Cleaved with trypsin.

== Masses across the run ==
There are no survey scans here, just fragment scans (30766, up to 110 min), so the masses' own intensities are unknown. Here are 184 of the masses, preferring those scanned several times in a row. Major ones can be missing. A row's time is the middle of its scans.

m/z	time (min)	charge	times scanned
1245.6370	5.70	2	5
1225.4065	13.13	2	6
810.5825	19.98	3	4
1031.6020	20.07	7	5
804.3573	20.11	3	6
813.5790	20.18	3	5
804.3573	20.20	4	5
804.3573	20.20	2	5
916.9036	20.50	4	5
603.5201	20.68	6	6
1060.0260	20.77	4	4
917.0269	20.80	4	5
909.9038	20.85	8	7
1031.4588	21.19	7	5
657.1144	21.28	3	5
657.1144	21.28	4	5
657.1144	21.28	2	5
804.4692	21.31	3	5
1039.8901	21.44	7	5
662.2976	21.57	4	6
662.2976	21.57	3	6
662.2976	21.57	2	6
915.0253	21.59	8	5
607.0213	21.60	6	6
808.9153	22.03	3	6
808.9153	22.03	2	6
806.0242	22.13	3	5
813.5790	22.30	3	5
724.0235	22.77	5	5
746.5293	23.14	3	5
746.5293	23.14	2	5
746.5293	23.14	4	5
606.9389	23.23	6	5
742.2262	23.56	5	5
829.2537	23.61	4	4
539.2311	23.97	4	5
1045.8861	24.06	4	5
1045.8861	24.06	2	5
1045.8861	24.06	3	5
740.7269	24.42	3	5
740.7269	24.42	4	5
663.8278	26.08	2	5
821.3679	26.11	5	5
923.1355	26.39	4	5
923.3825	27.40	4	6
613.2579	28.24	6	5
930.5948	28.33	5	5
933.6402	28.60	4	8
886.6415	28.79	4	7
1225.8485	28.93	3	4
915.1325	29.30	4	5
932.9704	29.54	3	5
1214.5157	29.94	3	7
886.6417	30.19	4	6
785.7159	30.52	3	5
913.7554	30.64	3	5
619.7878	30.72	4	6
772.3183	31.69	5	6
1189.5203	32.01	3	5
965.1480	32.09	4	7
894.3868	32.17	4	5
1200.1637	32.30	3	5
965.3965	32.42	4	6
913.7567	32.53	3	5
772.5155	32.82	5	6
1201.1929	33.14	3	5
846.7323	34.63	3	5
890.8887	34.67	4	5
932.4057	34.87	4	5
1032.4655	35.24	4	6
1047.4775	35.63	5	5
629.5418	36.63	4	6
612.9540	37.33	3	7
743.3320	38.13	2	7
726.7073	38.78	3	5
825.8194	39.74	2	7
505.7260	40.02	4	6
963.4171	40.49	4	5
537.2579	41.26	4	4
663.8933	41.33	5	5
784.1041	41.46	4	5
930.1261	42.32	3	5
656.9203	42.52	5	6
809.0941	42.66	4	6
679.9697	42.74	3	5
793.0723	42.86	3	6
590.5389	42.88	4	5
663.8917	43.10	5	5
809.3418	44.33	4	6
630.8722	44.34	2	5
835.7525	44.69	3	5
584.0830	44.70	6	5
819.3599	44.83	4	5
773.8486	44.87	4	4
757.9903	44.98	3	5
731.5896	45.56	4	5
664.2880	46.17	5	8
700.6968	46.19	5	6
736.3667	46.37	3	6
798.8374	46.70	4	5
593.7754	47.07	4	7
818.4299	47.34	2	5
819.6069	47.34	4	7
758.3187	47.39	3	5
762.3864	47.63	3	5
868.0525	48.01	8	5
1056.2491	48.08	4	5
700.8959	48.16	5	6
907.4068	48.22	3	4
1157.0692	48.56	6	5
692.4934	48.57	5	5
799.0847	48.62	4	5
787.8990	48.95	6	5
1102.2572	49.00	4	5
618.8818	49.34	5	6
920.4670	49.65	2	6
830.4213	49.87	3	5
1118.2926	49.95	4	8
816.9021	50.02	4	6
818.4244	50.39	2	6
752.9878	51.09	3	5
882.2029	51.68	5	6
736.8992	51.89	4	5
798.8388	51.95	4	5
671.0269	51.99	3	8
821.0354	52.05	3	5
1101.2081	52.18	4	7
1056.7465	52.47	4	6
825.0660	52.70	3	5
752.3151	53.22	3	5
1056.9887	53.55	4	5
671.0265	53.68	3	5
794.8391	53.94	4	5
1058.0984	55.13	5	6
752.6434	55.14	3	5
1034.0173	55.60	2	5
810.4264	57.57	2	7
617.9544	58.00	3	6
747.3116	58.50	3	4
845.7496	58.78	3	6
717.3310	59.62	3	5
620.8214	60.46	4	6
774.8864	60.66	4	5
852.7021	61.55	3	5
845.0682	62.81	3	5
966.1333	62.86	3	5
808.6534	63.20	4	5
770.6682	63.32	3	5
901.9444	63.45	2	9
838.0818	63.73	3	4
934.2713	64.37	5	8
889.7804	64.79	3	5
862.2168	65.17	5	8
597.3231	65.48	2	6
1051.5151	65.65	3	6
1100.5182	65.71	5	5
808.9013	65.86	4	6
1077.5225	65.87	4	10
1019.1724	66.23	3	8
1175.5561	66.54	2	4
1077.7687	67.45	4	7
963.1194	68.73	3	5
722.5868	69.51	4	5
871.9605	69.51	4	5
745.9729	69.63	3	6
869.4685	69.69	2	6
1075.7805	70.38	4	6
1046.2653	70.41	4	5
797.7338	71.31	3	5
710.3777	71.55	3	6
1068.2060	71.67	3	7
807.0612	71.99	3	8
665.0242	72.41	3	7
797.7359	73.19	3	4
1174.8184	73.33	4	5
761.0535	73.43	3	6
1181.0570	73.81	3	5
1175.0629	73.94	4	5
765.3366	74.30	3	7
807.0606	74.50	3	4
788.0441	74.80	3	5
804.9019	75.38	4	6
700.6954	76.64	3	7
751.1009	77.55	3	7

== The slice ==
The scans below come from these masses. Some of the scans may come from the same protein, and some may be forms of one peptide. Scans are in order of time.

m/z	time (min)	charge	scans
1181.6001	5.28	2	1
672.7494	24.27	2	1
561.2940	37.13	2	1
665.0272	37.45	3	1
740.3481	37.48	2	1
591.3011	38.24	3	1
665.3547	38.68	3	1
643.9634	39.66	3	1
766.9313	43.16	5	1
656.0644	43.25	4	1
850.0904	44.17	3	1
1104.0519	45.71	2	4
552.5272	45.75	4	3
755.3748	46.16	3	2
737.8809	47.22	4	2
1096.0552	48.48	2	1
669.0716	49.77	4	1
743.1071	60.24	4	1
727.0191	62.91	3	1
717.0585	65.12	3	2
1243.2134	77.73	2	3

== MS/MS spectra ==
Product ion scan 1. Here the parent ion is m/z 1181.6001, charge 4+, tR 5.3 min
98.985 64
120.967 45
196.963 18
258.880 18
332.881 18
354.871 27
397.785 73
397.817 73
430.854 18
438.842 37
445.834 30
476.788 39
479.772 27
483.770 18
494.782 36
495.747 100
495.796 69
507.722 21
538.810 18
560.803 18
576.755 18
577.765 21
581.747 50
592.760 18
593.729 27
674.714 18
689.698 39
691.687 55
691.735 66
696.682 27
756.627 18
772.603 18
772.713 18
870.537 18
Labelled peaks: no assignments
Peptide: no reliable match

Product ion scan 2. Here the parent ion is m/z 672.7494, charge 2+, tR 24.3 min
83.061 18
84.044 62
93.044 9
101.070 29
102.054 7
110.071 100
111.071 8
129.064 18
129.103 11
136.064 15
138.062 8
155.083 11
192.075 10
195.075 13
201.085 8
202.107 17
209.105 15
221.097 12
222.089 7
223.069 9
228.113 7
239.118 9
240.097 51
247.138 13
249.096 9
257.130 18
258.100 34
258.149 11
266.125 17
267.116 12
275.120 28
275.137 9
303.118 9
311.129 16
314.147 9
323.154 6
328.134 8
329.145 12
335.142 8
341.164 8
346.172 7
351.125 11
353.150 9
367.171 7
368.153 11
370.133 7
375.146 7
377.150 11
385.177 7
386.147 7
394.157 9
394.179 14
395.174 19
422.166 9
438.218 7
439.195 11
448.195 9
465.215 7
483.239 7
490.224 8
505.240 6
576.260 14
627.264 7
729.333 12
Labelled peaks: no assignments
Peptide: unidentified

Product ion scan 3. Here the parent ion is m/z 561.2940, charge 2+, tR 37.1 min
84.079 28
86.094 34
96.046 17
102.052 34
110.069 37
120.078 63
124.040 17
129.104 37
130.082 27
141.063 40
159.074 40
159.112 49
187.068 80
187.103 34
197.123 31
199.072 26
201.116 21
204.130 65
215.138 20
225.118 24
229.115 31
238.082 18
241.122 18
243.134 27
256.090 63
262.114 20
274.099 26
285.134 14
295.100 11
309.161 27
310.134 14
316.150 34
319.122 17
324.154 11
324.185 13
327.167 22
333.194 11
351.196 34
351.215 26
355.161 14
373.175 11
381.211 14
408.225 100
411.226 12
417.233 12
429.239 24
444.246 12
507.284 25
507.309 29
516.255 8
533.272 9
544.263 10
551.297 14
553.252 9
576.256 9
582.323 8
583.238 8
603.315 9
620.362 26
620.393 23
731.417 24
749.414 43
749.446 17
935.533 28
Labelled peaks:
204.13: y2 +GK
351.20: y3 +F
408.23: y4 +G
507.28: y5 +V
620.36: y6 +L
749.41: y7 +E
935.53: y9 +SV
187.07: b2 +GE
274.10: b3 +S
373.18: b4 +V
130.08: y1-NH3
187.10: y2-NH3
731.42: y7-H2O
256.09: b3-H2O
355.16: b4-H2O
159.07: a2
262.11: int GFG
84.08: Imm-K-NH3
86.09: Imm-L/I
102.05: Imm-E
120.08: Imm-F
Peptide: GESVELVGFGK
How sure: 0.90
Alternative assignments: none
Protein: DNA-binding protein HU (hup, Q9ZL08)

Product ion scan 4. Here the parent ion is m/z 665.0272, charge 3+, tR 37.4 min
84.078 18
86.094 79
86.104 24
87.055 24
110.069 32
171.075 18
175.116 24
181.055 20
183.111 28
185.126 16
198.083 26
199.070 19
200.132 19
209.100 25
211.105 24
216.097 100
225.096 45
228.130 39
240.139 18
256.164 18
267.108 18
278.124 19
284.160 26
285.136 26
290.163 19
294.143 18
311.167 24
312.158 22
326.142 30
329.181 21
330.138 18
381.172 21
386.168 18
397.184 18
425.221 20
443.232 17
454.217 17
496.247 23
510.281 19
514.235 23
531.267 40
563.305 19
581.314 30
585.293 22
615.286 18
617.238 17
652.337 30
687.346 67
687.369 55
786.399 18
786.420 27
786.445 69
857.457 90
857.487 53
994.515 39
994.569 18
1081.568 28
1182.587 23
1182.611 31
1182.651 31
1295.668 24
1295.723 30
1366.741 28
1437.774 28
Labelled peaks:
175.12: y1 +R
531.27: y4 +QNN
687.35: y6 +GV
786.42: y7 +V
857.46: y8 +A
994.52: y9 +H
1081.57: y10 +S
1182.59: y11 +T
1295.67: y12 +L
1366.74: y13 +A
1437.77: y14 +A
228.13: b2 +IN
329.18: b3 +T
443.23: b4 +N
514.24: y4-NH3
211.11: b2-NH3
311.17: b3-H2O
312.16: b3-NH3
425.22: b4-H2O
256.16: int IAA
330.14: int NTN
397.18: int TSHA
86.09: Imm-L/I
87.06: Imm-N
110.07: Imm-H
Peptide: INTNIAALTSHAVGVQNNR
How sure: 0.99
Alternative assignments: none
Protein: Flagellin B (flaB, Q07911)

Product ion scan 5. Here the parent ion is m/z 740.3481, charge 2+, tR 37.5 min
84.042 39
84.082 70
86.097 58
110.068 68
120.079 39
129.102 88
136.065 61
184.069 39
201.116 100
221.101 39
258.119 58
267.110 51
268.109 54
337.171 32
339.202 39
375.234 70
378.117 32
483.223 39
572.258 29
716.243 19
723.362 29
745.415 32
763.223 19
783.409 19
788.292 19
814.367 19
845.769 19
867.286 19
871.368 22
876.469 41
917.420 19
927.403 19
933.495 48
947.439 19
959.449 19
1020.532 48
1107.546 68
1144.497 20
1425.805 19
Labelled peaks:
375.23: y3 +SLR
745.42: y7
876.47: y8 +M
933.50: y9 +G
1020.53: y10 +S
1107.55: y11 +S
788.29: b9-H2O
86.10: Imm-L/I
Peptide: AADDSSGMAIADSLR
How sure: 0.90
Alternative assignments: none
Protein: Flagellin B (flaB, Q07911)

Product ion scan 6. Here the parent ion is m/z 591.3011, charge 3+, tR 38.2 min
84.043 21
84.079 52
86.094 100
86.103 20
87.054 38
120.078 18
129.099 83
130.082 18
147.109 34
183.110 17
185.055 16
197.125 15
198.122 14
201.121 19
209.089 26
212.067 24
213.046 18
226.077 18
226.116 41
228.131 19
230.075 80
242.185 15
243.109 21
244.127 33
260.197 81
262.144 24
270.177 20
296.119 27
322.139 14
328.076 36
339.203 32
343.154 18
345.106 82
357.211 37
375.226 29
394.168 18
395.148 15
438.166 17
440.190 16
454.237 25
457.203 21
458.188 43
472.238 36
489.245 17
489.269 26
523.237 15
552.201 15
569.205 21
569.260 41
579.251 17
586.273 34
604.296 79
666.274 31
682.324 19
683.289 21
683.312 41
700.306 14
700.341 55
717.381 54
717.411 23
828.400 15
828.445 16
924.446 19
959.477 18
Labelled peaks:
260.20: y2 +LK
375.23: y3 +D
489.27: y4 +N
604.30: y5 +D
717.38: y6 +L
959.48: y8 +NQ
244.13: b2 +DK
357.21: b3 +L
472.24: b4 +D
586.27: b5 +N
242.19: y2-H2O
700.34: y6-NH3
828.40: y7-NH3
226.12: b2-H2O
339.20: b3-H2O
454.24: b4-H2O
569.26: b5-NH3
682.32: b6-H2O
683.29: b6-NH3
345.11: int DND
457.20: int LDNN
458.19: int LDND
84.08: Imm-K-NH3
86.09: Imm-L/I
87.05: Imm-N
Peptide: DKLDNNLNQLDNDLK
How sure: 0.99
Alternative assignments: none
Protein: Dentin sialophosphoprotein preproprotein (A0A6F8ESD7)

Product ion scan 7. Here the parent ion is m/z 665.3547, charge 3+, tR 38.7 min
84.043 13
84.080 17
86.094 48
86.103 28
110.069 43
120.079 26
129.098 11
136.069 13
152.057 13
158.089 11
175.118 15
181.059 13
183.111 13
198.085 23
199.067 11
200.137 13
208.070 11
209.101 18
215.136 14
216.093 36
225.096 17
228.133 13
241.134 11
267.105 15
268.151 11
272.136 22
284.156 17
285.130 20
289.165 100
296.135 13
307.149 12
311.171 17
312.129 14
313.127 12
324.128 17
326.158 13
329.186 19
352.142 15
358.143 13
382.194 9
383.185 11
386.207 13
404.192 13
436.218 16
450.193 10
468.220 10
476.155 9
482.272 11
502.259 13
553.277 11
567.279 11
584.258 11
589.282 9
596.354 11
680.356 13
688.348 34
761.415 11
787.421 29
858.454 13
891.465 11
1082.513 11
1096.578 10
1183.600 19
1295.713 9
Relative to scan 4, this peptide measures about 0.98 Da heavier. Shared peaks include scan 4's b2, b3 and y1. Moved by the same mass: scan 4's y7 to 787.42, y8 to 858.45.
Labelled peaks:
175.12: y1 +R
289.17: y2 +N
404.19: y3 +N(+0.98)
688.35: y6 +GVQ
787.42: y7 +V
858.45: y8 +A
1183.60: y11 +TSH
228.13: b2 +IN
329.19: b3 +T
272.14: y2-NH3
311.17: b3-H2O
200.14: a2
358.14: int QN(+0.98)N
86.09: Imm-L/I
110.07: Imm-H
Peptide: INTNIAALTSHAVGVQN(+0.98)NR
How sure: 0.98
Alternative assignments: none
Protein: Flagellin B (flaB, Q07911)

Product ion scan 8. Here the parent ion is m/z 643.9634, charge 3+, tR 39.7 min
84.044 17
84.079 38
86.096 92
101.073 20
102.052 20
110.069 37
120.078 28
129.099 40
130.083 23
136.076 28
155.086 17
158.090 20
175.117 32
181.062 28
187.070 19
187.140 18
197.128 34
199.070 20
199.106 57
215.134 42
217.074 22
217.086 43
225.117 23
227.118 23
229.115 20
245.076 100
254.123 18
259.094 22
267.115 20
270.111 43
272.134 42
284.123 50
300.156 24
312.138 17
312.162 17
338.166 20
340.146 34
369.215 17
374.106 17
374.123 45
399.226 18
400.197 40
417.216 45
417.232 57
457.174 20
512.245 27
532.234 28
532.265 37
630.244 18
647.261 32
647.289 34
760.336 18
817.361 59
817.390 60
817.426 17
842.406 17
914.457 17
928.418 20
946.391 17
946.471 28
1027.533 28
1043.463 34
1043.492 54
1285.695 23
Labelled peaks:
175.12: y1 +R
417.22: y3 +QN
532.23: y4 +D
647.26: y5 +D
760.34: y6 +I
817.39: y7 +G
1043.46: y9 +PE
245.08: b2 +DE
374.12: b3 +E
158.09: y1-NH3
272.13: y2-NH3
400.20: y3-NH3
630.24: y5-NH3
928.42: y8-H2O
217.09: a2
284.12: int PEG
84.04: Imm-E-H2O
86.10: Imm-L/I
Peptide: DEEIDATIPEGIDDQNR
How sure: 0.90
Alternative assignments: none
Protein: Chaperone protein DnaJ (dnaJ, A0A1Q2PQG5)

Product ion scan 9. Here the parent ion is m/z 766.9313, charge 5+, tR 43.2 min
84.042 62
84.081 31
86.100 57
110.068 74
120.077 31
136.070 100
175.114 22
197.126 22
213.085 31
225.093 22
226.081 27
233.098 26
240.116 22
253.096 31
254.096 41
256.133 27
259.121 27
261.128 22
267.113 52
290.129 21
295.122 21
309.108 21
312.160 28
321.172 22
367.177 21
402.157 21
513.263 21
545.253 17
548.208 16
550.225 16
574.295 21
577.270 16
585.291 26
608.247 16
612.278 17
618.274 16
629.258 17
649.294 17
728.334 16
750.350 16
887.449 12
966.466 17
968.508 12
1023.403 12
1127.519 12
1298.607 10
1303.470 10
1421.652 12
Labelled peaks: no assignments
Peptide: unidentified

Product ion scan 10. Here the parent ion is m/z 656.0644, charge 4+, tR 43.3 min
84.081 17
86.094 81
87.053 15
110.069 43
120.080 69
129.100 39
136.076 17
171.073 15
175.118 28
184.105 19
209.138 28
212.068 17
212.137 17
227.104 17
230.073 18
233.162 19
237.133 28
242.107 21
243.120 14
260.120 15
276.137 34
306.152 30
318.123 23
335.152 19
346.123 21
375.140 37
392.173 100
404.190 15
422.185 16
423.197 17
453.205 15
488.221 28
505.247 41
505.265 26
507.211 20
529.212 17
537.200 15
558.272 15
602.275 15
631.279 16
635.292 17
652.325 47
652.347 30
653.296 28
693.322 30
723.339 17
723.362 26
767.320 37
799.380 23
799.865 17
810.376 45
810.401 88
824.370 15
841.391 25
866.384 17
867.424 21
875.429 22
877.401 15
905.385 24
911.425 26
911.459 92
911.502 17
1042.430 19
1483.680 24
Labelled peaks:
175.12: y1 +R
335.15: y2 +C(+57.02)
392.17: y3 +G
505.25: y4 +I
652.33: y5 +F
723.36: y6 +A
810.40: y7 +S
911.43: y8 +T
276.14: b2 +M(+15.99)K
905.39: b7
1042.43: b8 +H
1483.68: b12
318.12: y2-NH3
375.14: y3-NH3
635.29: y5-NH3
488.22: b4-H2O
841.39: b7-CH4SO
346.12: int TED
84.08: Imm-K-NH3
86.09: Imm-L/I
110.07: Imm-H
120.08: Imm-F
Peptide: M(+15.99)KTEDFHHVIDNNLTSAFIGC(+57.02)R
How sure: 0.99
Alternative assignments: none
Protein: 3-oxoacyl-[acyl-carrier-protein] reductase (fabG, A0A7K1P154)

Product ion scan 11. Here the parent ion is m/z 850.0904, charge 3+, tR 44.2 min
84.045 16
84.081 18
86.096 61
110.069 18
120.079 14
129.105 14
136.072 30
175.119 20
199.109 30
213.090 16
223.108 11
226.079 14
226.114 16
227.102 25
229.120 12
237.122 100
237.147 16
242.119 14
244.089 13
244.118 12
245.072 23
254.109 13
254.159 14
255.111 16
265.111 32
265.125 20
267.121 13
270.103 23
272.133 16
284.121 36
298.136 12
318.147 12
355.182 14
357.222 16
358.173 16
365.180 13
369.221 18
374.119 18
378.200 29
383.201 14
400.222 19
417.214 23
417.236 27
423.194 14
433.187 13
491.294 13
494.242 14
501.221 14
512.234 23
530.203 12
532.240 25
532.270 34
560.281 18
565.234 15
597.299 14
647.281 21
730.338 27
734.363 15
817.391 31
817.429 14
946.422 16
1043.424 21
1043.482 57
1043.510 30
Against scan 8, the neutral mass is about 618.38 Da heavier. Recurring here: scan 8's y1, y3, y4, y7 and y9.
Labelled peaks:
175.12: y1 +R
417.21: y3 +QN
532.24: y4 +D
647.28: y5 +D
817.39: y7 +GI
946.42: y8 +E
1043.48: y9 +P
378.20: b3 +TYI
491.29: b4 +L
272.13: y2-NH3
237.12: a2
374.12: int DEE
512.23: int PEGID
84.05: Imm-E-H2O
84.08: Imm-K-NH3
86.10: Imm-L/I
Peptide: TYILKDEEIDATIPEGIDDQNR
How sure: 0.90
Alternative assignments: none
Protein: Chaperone protein DnaJ (dnaJ, A0A1Q2PQG5)

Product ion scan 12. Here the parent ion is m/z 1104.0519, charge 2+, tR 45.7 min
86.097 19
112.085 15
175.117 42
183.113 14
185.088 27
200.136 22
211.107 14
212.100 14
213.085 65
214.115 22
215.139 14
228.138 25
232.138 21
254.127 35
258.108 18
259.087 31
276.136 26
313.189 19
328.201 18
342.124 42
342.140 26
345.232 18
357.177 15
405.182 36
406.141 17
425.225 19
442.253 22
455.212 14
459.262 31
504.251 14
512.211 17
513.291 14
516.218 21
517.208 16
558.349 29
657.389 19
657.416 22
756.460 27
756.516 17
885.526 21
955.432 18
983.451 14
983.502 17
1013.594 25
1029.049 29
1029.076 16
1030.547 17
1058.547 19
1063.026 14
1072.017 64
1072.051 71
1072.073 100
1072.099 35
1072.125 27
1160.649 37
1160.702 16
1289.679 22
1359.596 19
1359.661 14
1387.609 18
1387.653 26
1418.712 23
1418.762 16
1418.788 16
Labelled peaks:
175.12: y1 +R
232.14: y2 +G
459.26: y4 +NI
657.42: y6 +VV
756.46: y7 +V
885.53: y8 +E
1013.59: y9 +Q
1160.65: y10 +F
1289.68: y11 +E
1418.71: y12 +E
328.20: y3-NH3
213.09: b2-CH4SO
455.21: b4-CH4SO
1387.61: b11-CH4SO
86.10: Imm-L/I
112.09: Imm-R-NH3
Peptide: M(+15.99)EEINREEFQEVVVNIGR
How sure: 0.99
Alternative assignments: none
Protein: Small ribosomal subunit protein uS5 (rpsE, P66572)

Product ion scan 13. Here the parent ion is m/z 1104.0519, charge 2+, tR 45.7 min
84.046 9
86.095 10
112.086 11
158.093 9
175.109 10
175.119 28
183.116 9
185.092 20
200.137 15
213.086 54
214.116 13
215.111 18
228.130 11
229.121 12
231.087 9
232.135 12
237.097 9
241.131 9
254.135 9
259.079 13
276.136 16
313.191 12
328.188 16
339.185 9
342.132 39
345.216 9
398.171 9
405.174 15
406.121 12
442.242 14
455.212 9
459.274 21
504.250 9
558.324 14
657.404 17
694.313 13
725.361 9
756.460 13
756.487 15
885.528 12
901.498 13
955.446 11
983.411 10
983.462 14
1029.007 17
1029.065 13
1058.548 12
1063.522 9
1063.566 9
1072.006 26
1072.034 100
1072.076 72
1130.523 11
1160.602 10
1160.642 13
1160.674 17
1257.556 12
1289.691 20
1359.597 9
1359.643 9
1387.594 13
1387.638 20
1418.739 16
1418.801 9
The same precursor as scan 12 and at about the same time. Shared peaks include scan 12's y1, y4, y6, y7, y8, y10, y11 and y12.
Labelled peaks:
175.12: y1 +R
459.27: y4 +NIG
657.40: y6 +VV
756.46: y7 +V
885.53: y8 +E
1160.64: y10 +FQ
1289.69: y11 +E
1418.74: y12 +E
901.50: y15 2+ +INR
406.12: b3 +M(+15.99)EE
158.09: y1-NH3
215.11: y2-NH3
442.24: y4-NH3
213.09: b2-CH4SO
259.08: b2-H2O
342.13: b3-CH4SO
455.21: b4-CH4SO
725.36: b6-CH4SO
313.19: int VVN
328.19: int EVV
504.25: int FQEV
86.10: Imm-L/I
112.09: Imm-R-NH3
Peptide: M(+15.99)EEINREEFQEVVVNIGR
How sure: 0.99
Alternative assignments: none
Protein: Small ribosomal subunit protein uS5 (rpsE, P66572)

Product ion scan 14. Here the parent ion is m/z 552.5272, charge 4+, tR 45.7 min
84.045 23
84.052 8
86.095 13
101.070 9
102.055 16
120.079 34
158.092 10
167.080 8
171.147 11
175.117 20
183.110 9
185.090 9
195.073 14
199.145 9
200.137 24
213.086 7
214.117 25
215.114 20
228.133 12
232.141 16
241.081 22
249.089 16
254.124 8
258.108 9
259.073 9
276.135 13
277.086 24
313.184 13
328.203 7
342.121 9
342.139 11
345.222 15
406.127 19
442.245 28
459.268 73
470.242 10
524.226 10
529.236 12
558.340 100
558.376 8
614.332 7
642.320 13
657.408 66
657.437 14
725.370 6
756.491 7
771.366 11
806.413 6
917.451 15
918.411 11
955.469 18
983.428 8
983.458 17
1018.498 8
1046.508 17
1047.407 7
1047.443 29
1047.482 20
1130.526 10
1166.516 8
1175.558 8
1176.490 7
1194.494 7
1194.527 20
The same neutral mass as scan 12, at another charge and at about the same time. Shared peaks include scan 12's y1, y2, y4 and y6.
Labelled peaks:
175.12: y1 +R
232.14: y2 +G
345.22: y3 +I
459.27: y4 +N
558.34: y5 +V
657.41: y6 +V
277.09: b2 +M(+15.99)E
406.13: b3 +E
918.41: b7
1047.44: b8 +E
524.23: b8 2+
1194.49: b9 +F
158.09: y1-NH3
215.11: y2-NH3
328.20: y3-NH3
442.25: y4-NH3
213.09: b2-CH4SO
259.07: b2-H2O
1176.49: b9-H2O
249.09: a2
1166.52: a9
199.15: int VV
228.13: int IN
258.11: int QE
276.14: int FQ
529.24: int NREE
84.05: Imm-E-H2O
86.10: Imm-L/I
101.07: Imm-Q
102.06: Imm-E
120.08: Imm-F
Peptide: M(+15.99)EEINREEFQEVVVNIGR
How sure: 0.99
Alternative assignments: none
Protein: Small ribosomal subunit protein uS5 (rpsE, P66572)

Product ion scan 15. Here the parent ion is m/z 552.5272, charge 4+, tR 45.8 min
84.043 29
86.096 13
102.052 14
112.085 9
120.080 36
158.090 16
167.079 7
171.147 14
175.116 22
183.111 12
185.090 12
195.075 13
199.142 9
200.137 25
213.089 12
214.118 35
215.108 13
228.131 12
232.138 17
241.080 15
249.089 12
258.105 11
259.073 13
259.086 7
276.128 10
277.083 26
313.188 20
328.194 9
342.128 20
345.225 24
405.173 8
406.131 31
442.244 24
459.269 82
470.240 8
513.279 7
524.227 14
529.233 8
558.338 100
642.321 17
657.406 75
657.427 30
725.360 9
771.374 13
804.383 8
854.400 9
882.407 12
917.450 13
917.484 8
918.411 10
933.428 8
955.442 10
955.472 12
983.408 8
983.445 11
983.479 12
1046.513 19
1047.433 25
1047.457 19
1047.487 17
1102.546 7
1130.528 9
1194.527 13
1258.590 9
Same precursor as scan 14 and at about the same time. Recurring here: scan 14's b8, b8 2+, y1, y2, y3, y4, y5 and y6.
Labelled peaks:
175.12: y1 +R
232.14: y2 +G
345.23: y3 +I
459.27: y4 +N
558.34: y5 +V
657.41: y6 +V
277.08: b2 +M(+15.99)E
406.13: b3 +E
918.41: b7
1047.43: b8 +E
524.23: b8 2+
1194.53: b9 +F
158.09: y1-NH3
328.19: y3-NH3
442.24: y4-NH3
213.09: b2-CH4SO
259.07: b2-H2O
342.13: b3-CH4SO
725.36: b6-CH4SO
854.40: b7-CH4SO
983.45: b8-CH4SO
249.09: a2
214.12: int VN
313.19: int VVN
513.28: int EINR
84.04: Imm-E-H2O
86.10: Imm-L/I
120.08: Imm-F
Peptide: M(+15.99)EEINREEFQEVVVNIGR
How sure: 0.99
Alternative assignments: none
Protein: Small ribosomal subunit protein uS5 (rpsE, P66572)

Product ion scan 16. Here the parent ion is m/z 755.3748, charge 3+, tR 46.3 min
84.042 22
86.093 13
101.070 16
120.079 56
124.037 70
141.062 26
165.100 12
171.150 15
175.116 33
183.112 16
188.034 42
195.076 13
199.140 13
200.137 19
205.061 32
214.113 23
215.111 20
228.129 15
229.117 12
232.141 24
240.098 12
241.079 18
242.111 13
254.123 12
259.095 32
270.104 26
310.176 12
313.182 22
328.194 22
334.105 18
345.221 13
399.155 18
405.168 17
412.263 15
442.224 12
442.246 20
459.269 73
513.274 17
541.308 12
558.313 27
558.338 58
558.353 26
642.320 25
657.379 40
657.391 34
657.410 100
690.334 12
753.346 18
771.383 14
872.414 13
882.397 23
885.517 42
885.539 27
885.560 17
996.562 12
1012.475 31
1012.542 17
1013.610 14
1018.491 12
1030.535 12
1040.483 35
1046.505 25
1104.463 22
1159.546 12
Compared with scan 12, the neutral mass is about 57.01 Da heavier. Shared peaks include that scan's y1, y2, y4, y6 and y8.
Labelled peaks:
175.12: y1 +R
232.14: y2 +G
345.22: y3 +I
459.27: y4 +N
558.34: y5 +V
657.41: y6 +V
885.52: y8 +EV
1030.54: y17 2+
205.06: b1 +(+57.02)-M(+15.99)
334.11: b2 +E
1104.46: b8
215.11: y2-NH3
328.19: y3-NH3
442.25: y4-NH3
541.31: y5-NH3
996.56: y9-NH3
399.16: b3-CH4SO
101.07: Imm-Q
120.08: Imm-F
Peptide: (+57.02)-M(+15.99)EEINREEFQEVVVNIGR
How sure: 0.85
Alternative assignments: none
Protein: Small ribosomal subunit protein uS5 (rpsE, P66572)

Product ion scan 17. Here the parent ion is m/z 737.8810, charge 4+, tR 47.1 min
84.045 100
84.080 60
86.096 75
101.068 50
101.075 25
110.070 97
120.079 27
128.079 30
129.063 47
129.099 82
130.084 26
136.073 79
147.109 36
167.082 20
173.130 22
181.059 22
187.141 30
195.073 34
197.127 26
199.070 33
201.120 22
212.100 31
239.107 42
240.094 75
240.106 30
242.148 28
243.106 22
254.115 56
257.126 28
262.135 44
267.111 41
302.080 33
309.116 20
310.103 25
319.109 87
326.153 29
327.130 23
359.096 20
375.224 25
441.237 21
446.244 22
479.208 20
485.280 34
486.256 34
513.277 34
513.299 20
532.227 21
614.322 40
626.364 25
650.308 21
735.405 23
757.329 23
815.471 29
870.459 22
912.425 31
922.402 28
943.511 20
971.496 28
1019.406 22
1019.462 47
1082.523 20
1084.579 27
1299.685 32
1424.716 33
Labelled peaks:
262.14: y2 +DK
375.22: y3 +L
815.47: y7
943.51: y8 +Q
257.13: b2 +QQ
485.28: y4-H2O
486.26: y4-NH3
614.32: y5-NH3
240.09: b2-NH3
327.13: b3-NH3
513.28: int LRNE
84.05: Imm-E-H2O
84.08: Imm-K-NH3
86.10: Imm-L/I
110.07: Imm-H
Peptide: QQSQTLEDLRNEIHANQQAIQQLDK
How sure: 0.60
Alternative assignments: none
Protein: Tetratricopeptide repeat protein (BB406_07560, A0AAE5U7Y0), if the peptide is right

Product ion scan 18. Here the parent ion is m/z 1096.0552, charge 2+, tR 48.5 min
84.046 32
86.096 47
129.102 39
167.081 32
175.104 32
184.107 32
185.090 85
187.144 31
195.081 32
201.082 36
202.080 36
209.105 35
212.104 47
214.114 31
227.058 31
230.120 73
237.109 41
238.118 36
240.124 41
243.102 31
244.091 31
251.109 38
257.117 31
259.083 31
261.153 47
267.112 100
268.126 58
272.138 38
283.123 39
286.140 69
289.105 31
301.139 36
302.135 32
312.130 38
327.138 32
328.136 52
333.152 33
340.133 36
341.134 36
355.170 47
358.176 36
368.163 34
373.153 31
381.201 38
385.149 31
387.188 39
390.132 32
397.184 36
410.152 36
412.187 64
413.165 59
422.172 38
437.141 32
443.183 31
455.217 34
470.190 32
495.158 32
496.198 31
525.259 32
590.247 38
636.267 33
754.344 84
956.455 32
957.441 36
Labelled peaks:
390.13: b3 +MEE
84.05: Imm-E-H2O
86.10: Imm-L/I
Peptide: MEEINREEFQEVVVNIGR
How sure: 0.60
Alternative assignments: none
Protein: Small ribosomal subunit protein uS5 (rpsE, P66572), if the peptide is right

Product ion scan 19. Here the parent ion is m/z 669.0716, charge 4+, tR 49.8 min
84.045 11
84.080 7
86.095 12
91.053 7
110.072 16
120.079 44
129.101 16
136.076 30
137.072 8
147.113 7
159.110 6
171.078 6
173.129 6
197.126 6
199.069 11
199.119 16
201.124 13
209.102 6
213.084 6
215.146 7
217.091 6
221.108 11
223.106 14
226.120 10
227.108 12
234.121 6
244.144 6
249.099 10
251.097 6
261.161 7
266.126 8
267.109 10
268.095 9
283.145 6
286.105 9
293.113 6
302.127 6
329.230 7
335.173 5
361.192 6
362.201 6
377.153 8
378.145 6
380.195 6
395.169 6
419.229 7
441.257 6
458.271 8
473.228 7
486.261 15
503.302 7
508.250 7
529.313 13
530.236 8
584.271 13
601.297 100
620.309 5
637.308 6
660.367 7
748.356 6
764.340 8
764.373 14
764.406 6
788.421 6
Labelled peaks:
147.11: y1 +K
362.20: y3 +TN
419.23: y4 +G
660.37: y6 +IQ
788.42: y7 +Q
637.31: y16 3+
244.14: b2 +RS
486.26: b4 +LE
601.30: b5 +D
129.10: y1-H2O
584.27: b5-NH3
329.23: a3
458.27: a4
173.13: int SL-CO
201.12: int SL
249.10: int EH-H2O
266.13: int HQ
267.11: int EH
293.11: int YE
380.20: int IEH
395.17: int EHQ
508.25: int IEHQ
84.05: Imm-E-H2O
84.08: Imm-K-NH3
86.10: Imm-L/I
110.07: Imm-H
120.08: Imm-F
136.08: Imm-Y
Peptide: RSLEDYFDTSYEIEHQIQGTNK
How sure: 0.90
Alternative assignments: none
Protein: UTP--glucose-1-phosphate uridylyltransferase (galU, A0A0K9MLR4)

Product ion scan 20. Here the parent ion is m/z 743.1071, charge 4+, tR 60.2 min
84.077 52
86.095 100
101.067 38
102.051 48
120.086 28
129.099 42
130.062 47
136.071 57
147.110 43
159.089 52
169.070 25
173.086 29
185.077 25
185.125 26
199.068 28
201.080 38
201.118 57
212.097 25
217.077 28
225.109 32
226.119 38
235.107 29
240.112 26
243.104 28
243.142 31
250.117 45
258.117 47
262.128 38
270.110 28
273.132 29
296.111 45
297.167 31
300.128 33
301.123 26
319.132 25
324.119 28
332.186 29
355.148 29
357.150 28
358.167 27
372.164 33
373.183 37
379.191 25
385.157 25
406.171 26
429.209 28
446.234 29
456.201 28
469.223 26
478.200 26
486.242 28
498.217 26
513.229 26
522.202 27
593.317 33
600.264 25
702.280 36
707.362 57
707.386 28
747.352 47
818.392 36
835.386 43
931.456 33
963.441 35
Labelled peaks:
446.23: y4
963.44: y16 2+
101.07: y2-NH3 2+
429.21: y4-NH3
818.39: y7-NH3
226.12: b2-H2O
513.23: b5-H2O
600.26: b6-H2O
301.12: b6-NH3 2+
86.10: Imm-L/I
159.09: Imm-W
Peptide: DKESASEIALNWAEAEINYQNFNNAK
How sure: 0.60
Alternative assignments: none
Protein: Tetratricopeptide repeat protein (F7218_03780, A0A7K1NZZ4), if the peptide is right

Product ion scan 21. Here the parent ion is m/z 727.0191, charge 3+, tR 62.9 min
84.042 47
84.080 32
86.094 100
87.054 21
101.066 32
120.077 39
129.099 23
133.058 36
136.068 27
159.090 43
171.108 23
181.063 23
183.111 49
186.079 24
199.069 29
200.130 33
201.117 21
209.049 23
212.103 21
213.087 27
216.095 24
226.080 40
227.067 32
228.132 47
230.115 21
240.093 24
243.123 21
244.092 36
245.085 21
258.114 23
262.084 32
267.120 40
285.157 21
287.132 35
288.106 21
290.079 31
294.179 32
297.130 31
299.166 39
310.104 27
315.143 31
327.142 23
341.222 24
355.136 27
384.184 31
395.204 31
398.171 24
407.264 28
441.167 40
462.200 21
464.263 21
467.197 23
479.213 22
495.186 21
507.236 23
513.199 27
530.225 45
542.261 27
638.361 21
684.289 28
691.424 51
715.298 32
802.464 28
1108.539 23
Labelled peaks:
294.18: y2 +FK
407.26: y3 +L
691.42: y6 +GLN
1108.54: y9 +C(+57.02)EQ
244.09: b2 +DQ
530.23: b5 +TNA
226.08: b2-H2O
227.07: b2-NH3
441.17: b4-H2O
513.20: b5-NH3
216.10: a2
285.16: int GLN
287.13: int TNA
84.08: Imm-K-NH3
86.09: Imm-L/I
87.05: Imm-N
159.09: Imm-W
Peptide: DQTNAWQNLC(+57.02)EQGLNLFK
How sure: 0.90
Alternative assignments: none
Protein: Tetratricopeptide repeat protein (F7218_03780, A0A7K1NZZ4)

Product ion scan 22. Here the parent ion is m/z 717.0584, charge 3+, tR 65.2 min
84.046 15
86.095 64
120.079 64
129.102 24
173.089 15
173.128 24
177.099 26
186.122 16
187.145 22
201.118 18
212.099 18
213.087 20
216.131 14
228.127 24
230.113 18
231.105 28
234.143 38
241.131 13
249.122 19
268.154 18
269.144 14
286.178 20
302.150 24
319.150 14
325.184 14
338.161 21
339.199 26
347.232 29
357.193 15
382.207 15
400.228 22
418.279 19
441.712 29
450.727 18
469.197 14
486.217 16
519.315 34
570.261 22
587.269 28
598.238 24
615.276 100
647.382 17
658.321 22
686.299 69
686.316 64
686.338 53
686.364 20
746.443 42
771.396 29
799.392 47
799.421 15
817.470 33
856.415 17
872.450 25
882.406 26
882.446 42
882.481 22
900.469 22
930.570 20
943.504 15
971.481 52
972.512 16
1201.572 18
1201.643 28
Labelled peaks: no assignments
Peptide: unassigned

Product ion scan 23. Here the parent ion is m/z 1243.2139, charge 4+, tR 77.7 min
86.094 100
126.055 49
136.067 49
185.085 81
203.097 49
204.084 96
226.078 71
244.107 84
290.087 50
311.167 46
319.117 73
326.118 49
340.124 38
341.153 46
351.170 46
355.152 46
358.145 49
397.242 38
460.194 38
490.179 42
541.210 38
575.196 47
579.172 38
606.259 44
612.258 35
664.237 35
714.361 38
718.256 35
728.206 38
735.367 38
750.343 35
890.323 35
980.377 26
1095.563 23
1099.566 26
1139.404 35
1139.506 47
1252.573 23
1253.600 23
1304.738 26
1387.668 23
Labelled peaks: no assignments
Peptide: no confident match

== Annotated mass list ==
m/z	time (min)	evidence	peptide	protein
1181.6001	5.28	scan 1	not assigned	-
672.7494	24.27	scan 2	not assigned	-
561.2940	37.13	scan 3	GESVELVGFGK	hup
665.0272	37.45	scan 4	INTNIAALTSHAVGVQNNR	flaB
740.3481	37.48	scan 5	AADDSSGMAIADSLR	flaB
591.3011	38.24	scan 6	DKLDNNLNQLDNDLK	Dentin sialophosphoprotein preproprotein (A0A6F8ESD7)
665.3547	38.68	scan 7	INTNIAALTSHAVGVQN(+0.98)NR	flaB
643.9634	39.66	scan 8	DEEIDATIPEGIDDQNR	dnaJ
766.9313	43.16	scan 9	not assigned	-
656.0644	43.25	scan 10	M(+15.99)KTEDFHHVIDNNLTSAFIGC(+57.02)R	fabG
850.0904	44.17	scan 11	TYILKDEEIDATIPEGIDDQNR	dnaJ
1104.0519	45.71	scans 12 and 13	M(+15.99)EEINREEFQEVVVNIGR	rpsE
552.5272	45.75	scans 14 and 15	M(+15.99)EEINREEFQEVVVNIGR	rpsE
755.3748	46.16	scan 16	(+57.02)-M(+15.99)EEINREEFQEVVVNIGR	rpsE
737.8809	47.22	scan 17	QQSQTLEDLRNEIHANQQAIQQLDK (uncertain)	Tetratricopeptide repeat protein (A0AAE5U7Y0), if the peptide is right
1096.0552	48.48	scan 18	MEEINREEFQEVVVNIGR (uncertain)	rpsE, if the peptide is right
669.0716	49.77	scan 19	RSLEDYFDTSYEIEHQIQGTNK	galU
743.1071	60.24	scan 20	DKESASEIALNWAEAEINYQNFNNAK (uncertain)	Tetratricopeptide repeat protein (A0A7K1NZZ4), if the peptide is right
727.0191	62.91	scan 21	DQTNAWQNLC(+57.02)EQGLNLFK	Tetratricopeptide repeat protein (A0A7K1NZZ4)
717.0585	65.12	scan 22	not assigned	-
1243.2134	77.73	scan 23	not assigned	-

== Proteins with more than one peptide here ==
- Scans 4, 5 and 7: 2 peptides of Flagellin B (flaB, Q07911). These scans cover residues 5-23 and 41-55 of its 514 residues.
- Scans 8 and 11: 2 peptides of Chaperone protein DnaJ (dnaJ, A0A1Q2PQG5). These scans cover residues 202-223 of its 369 residues.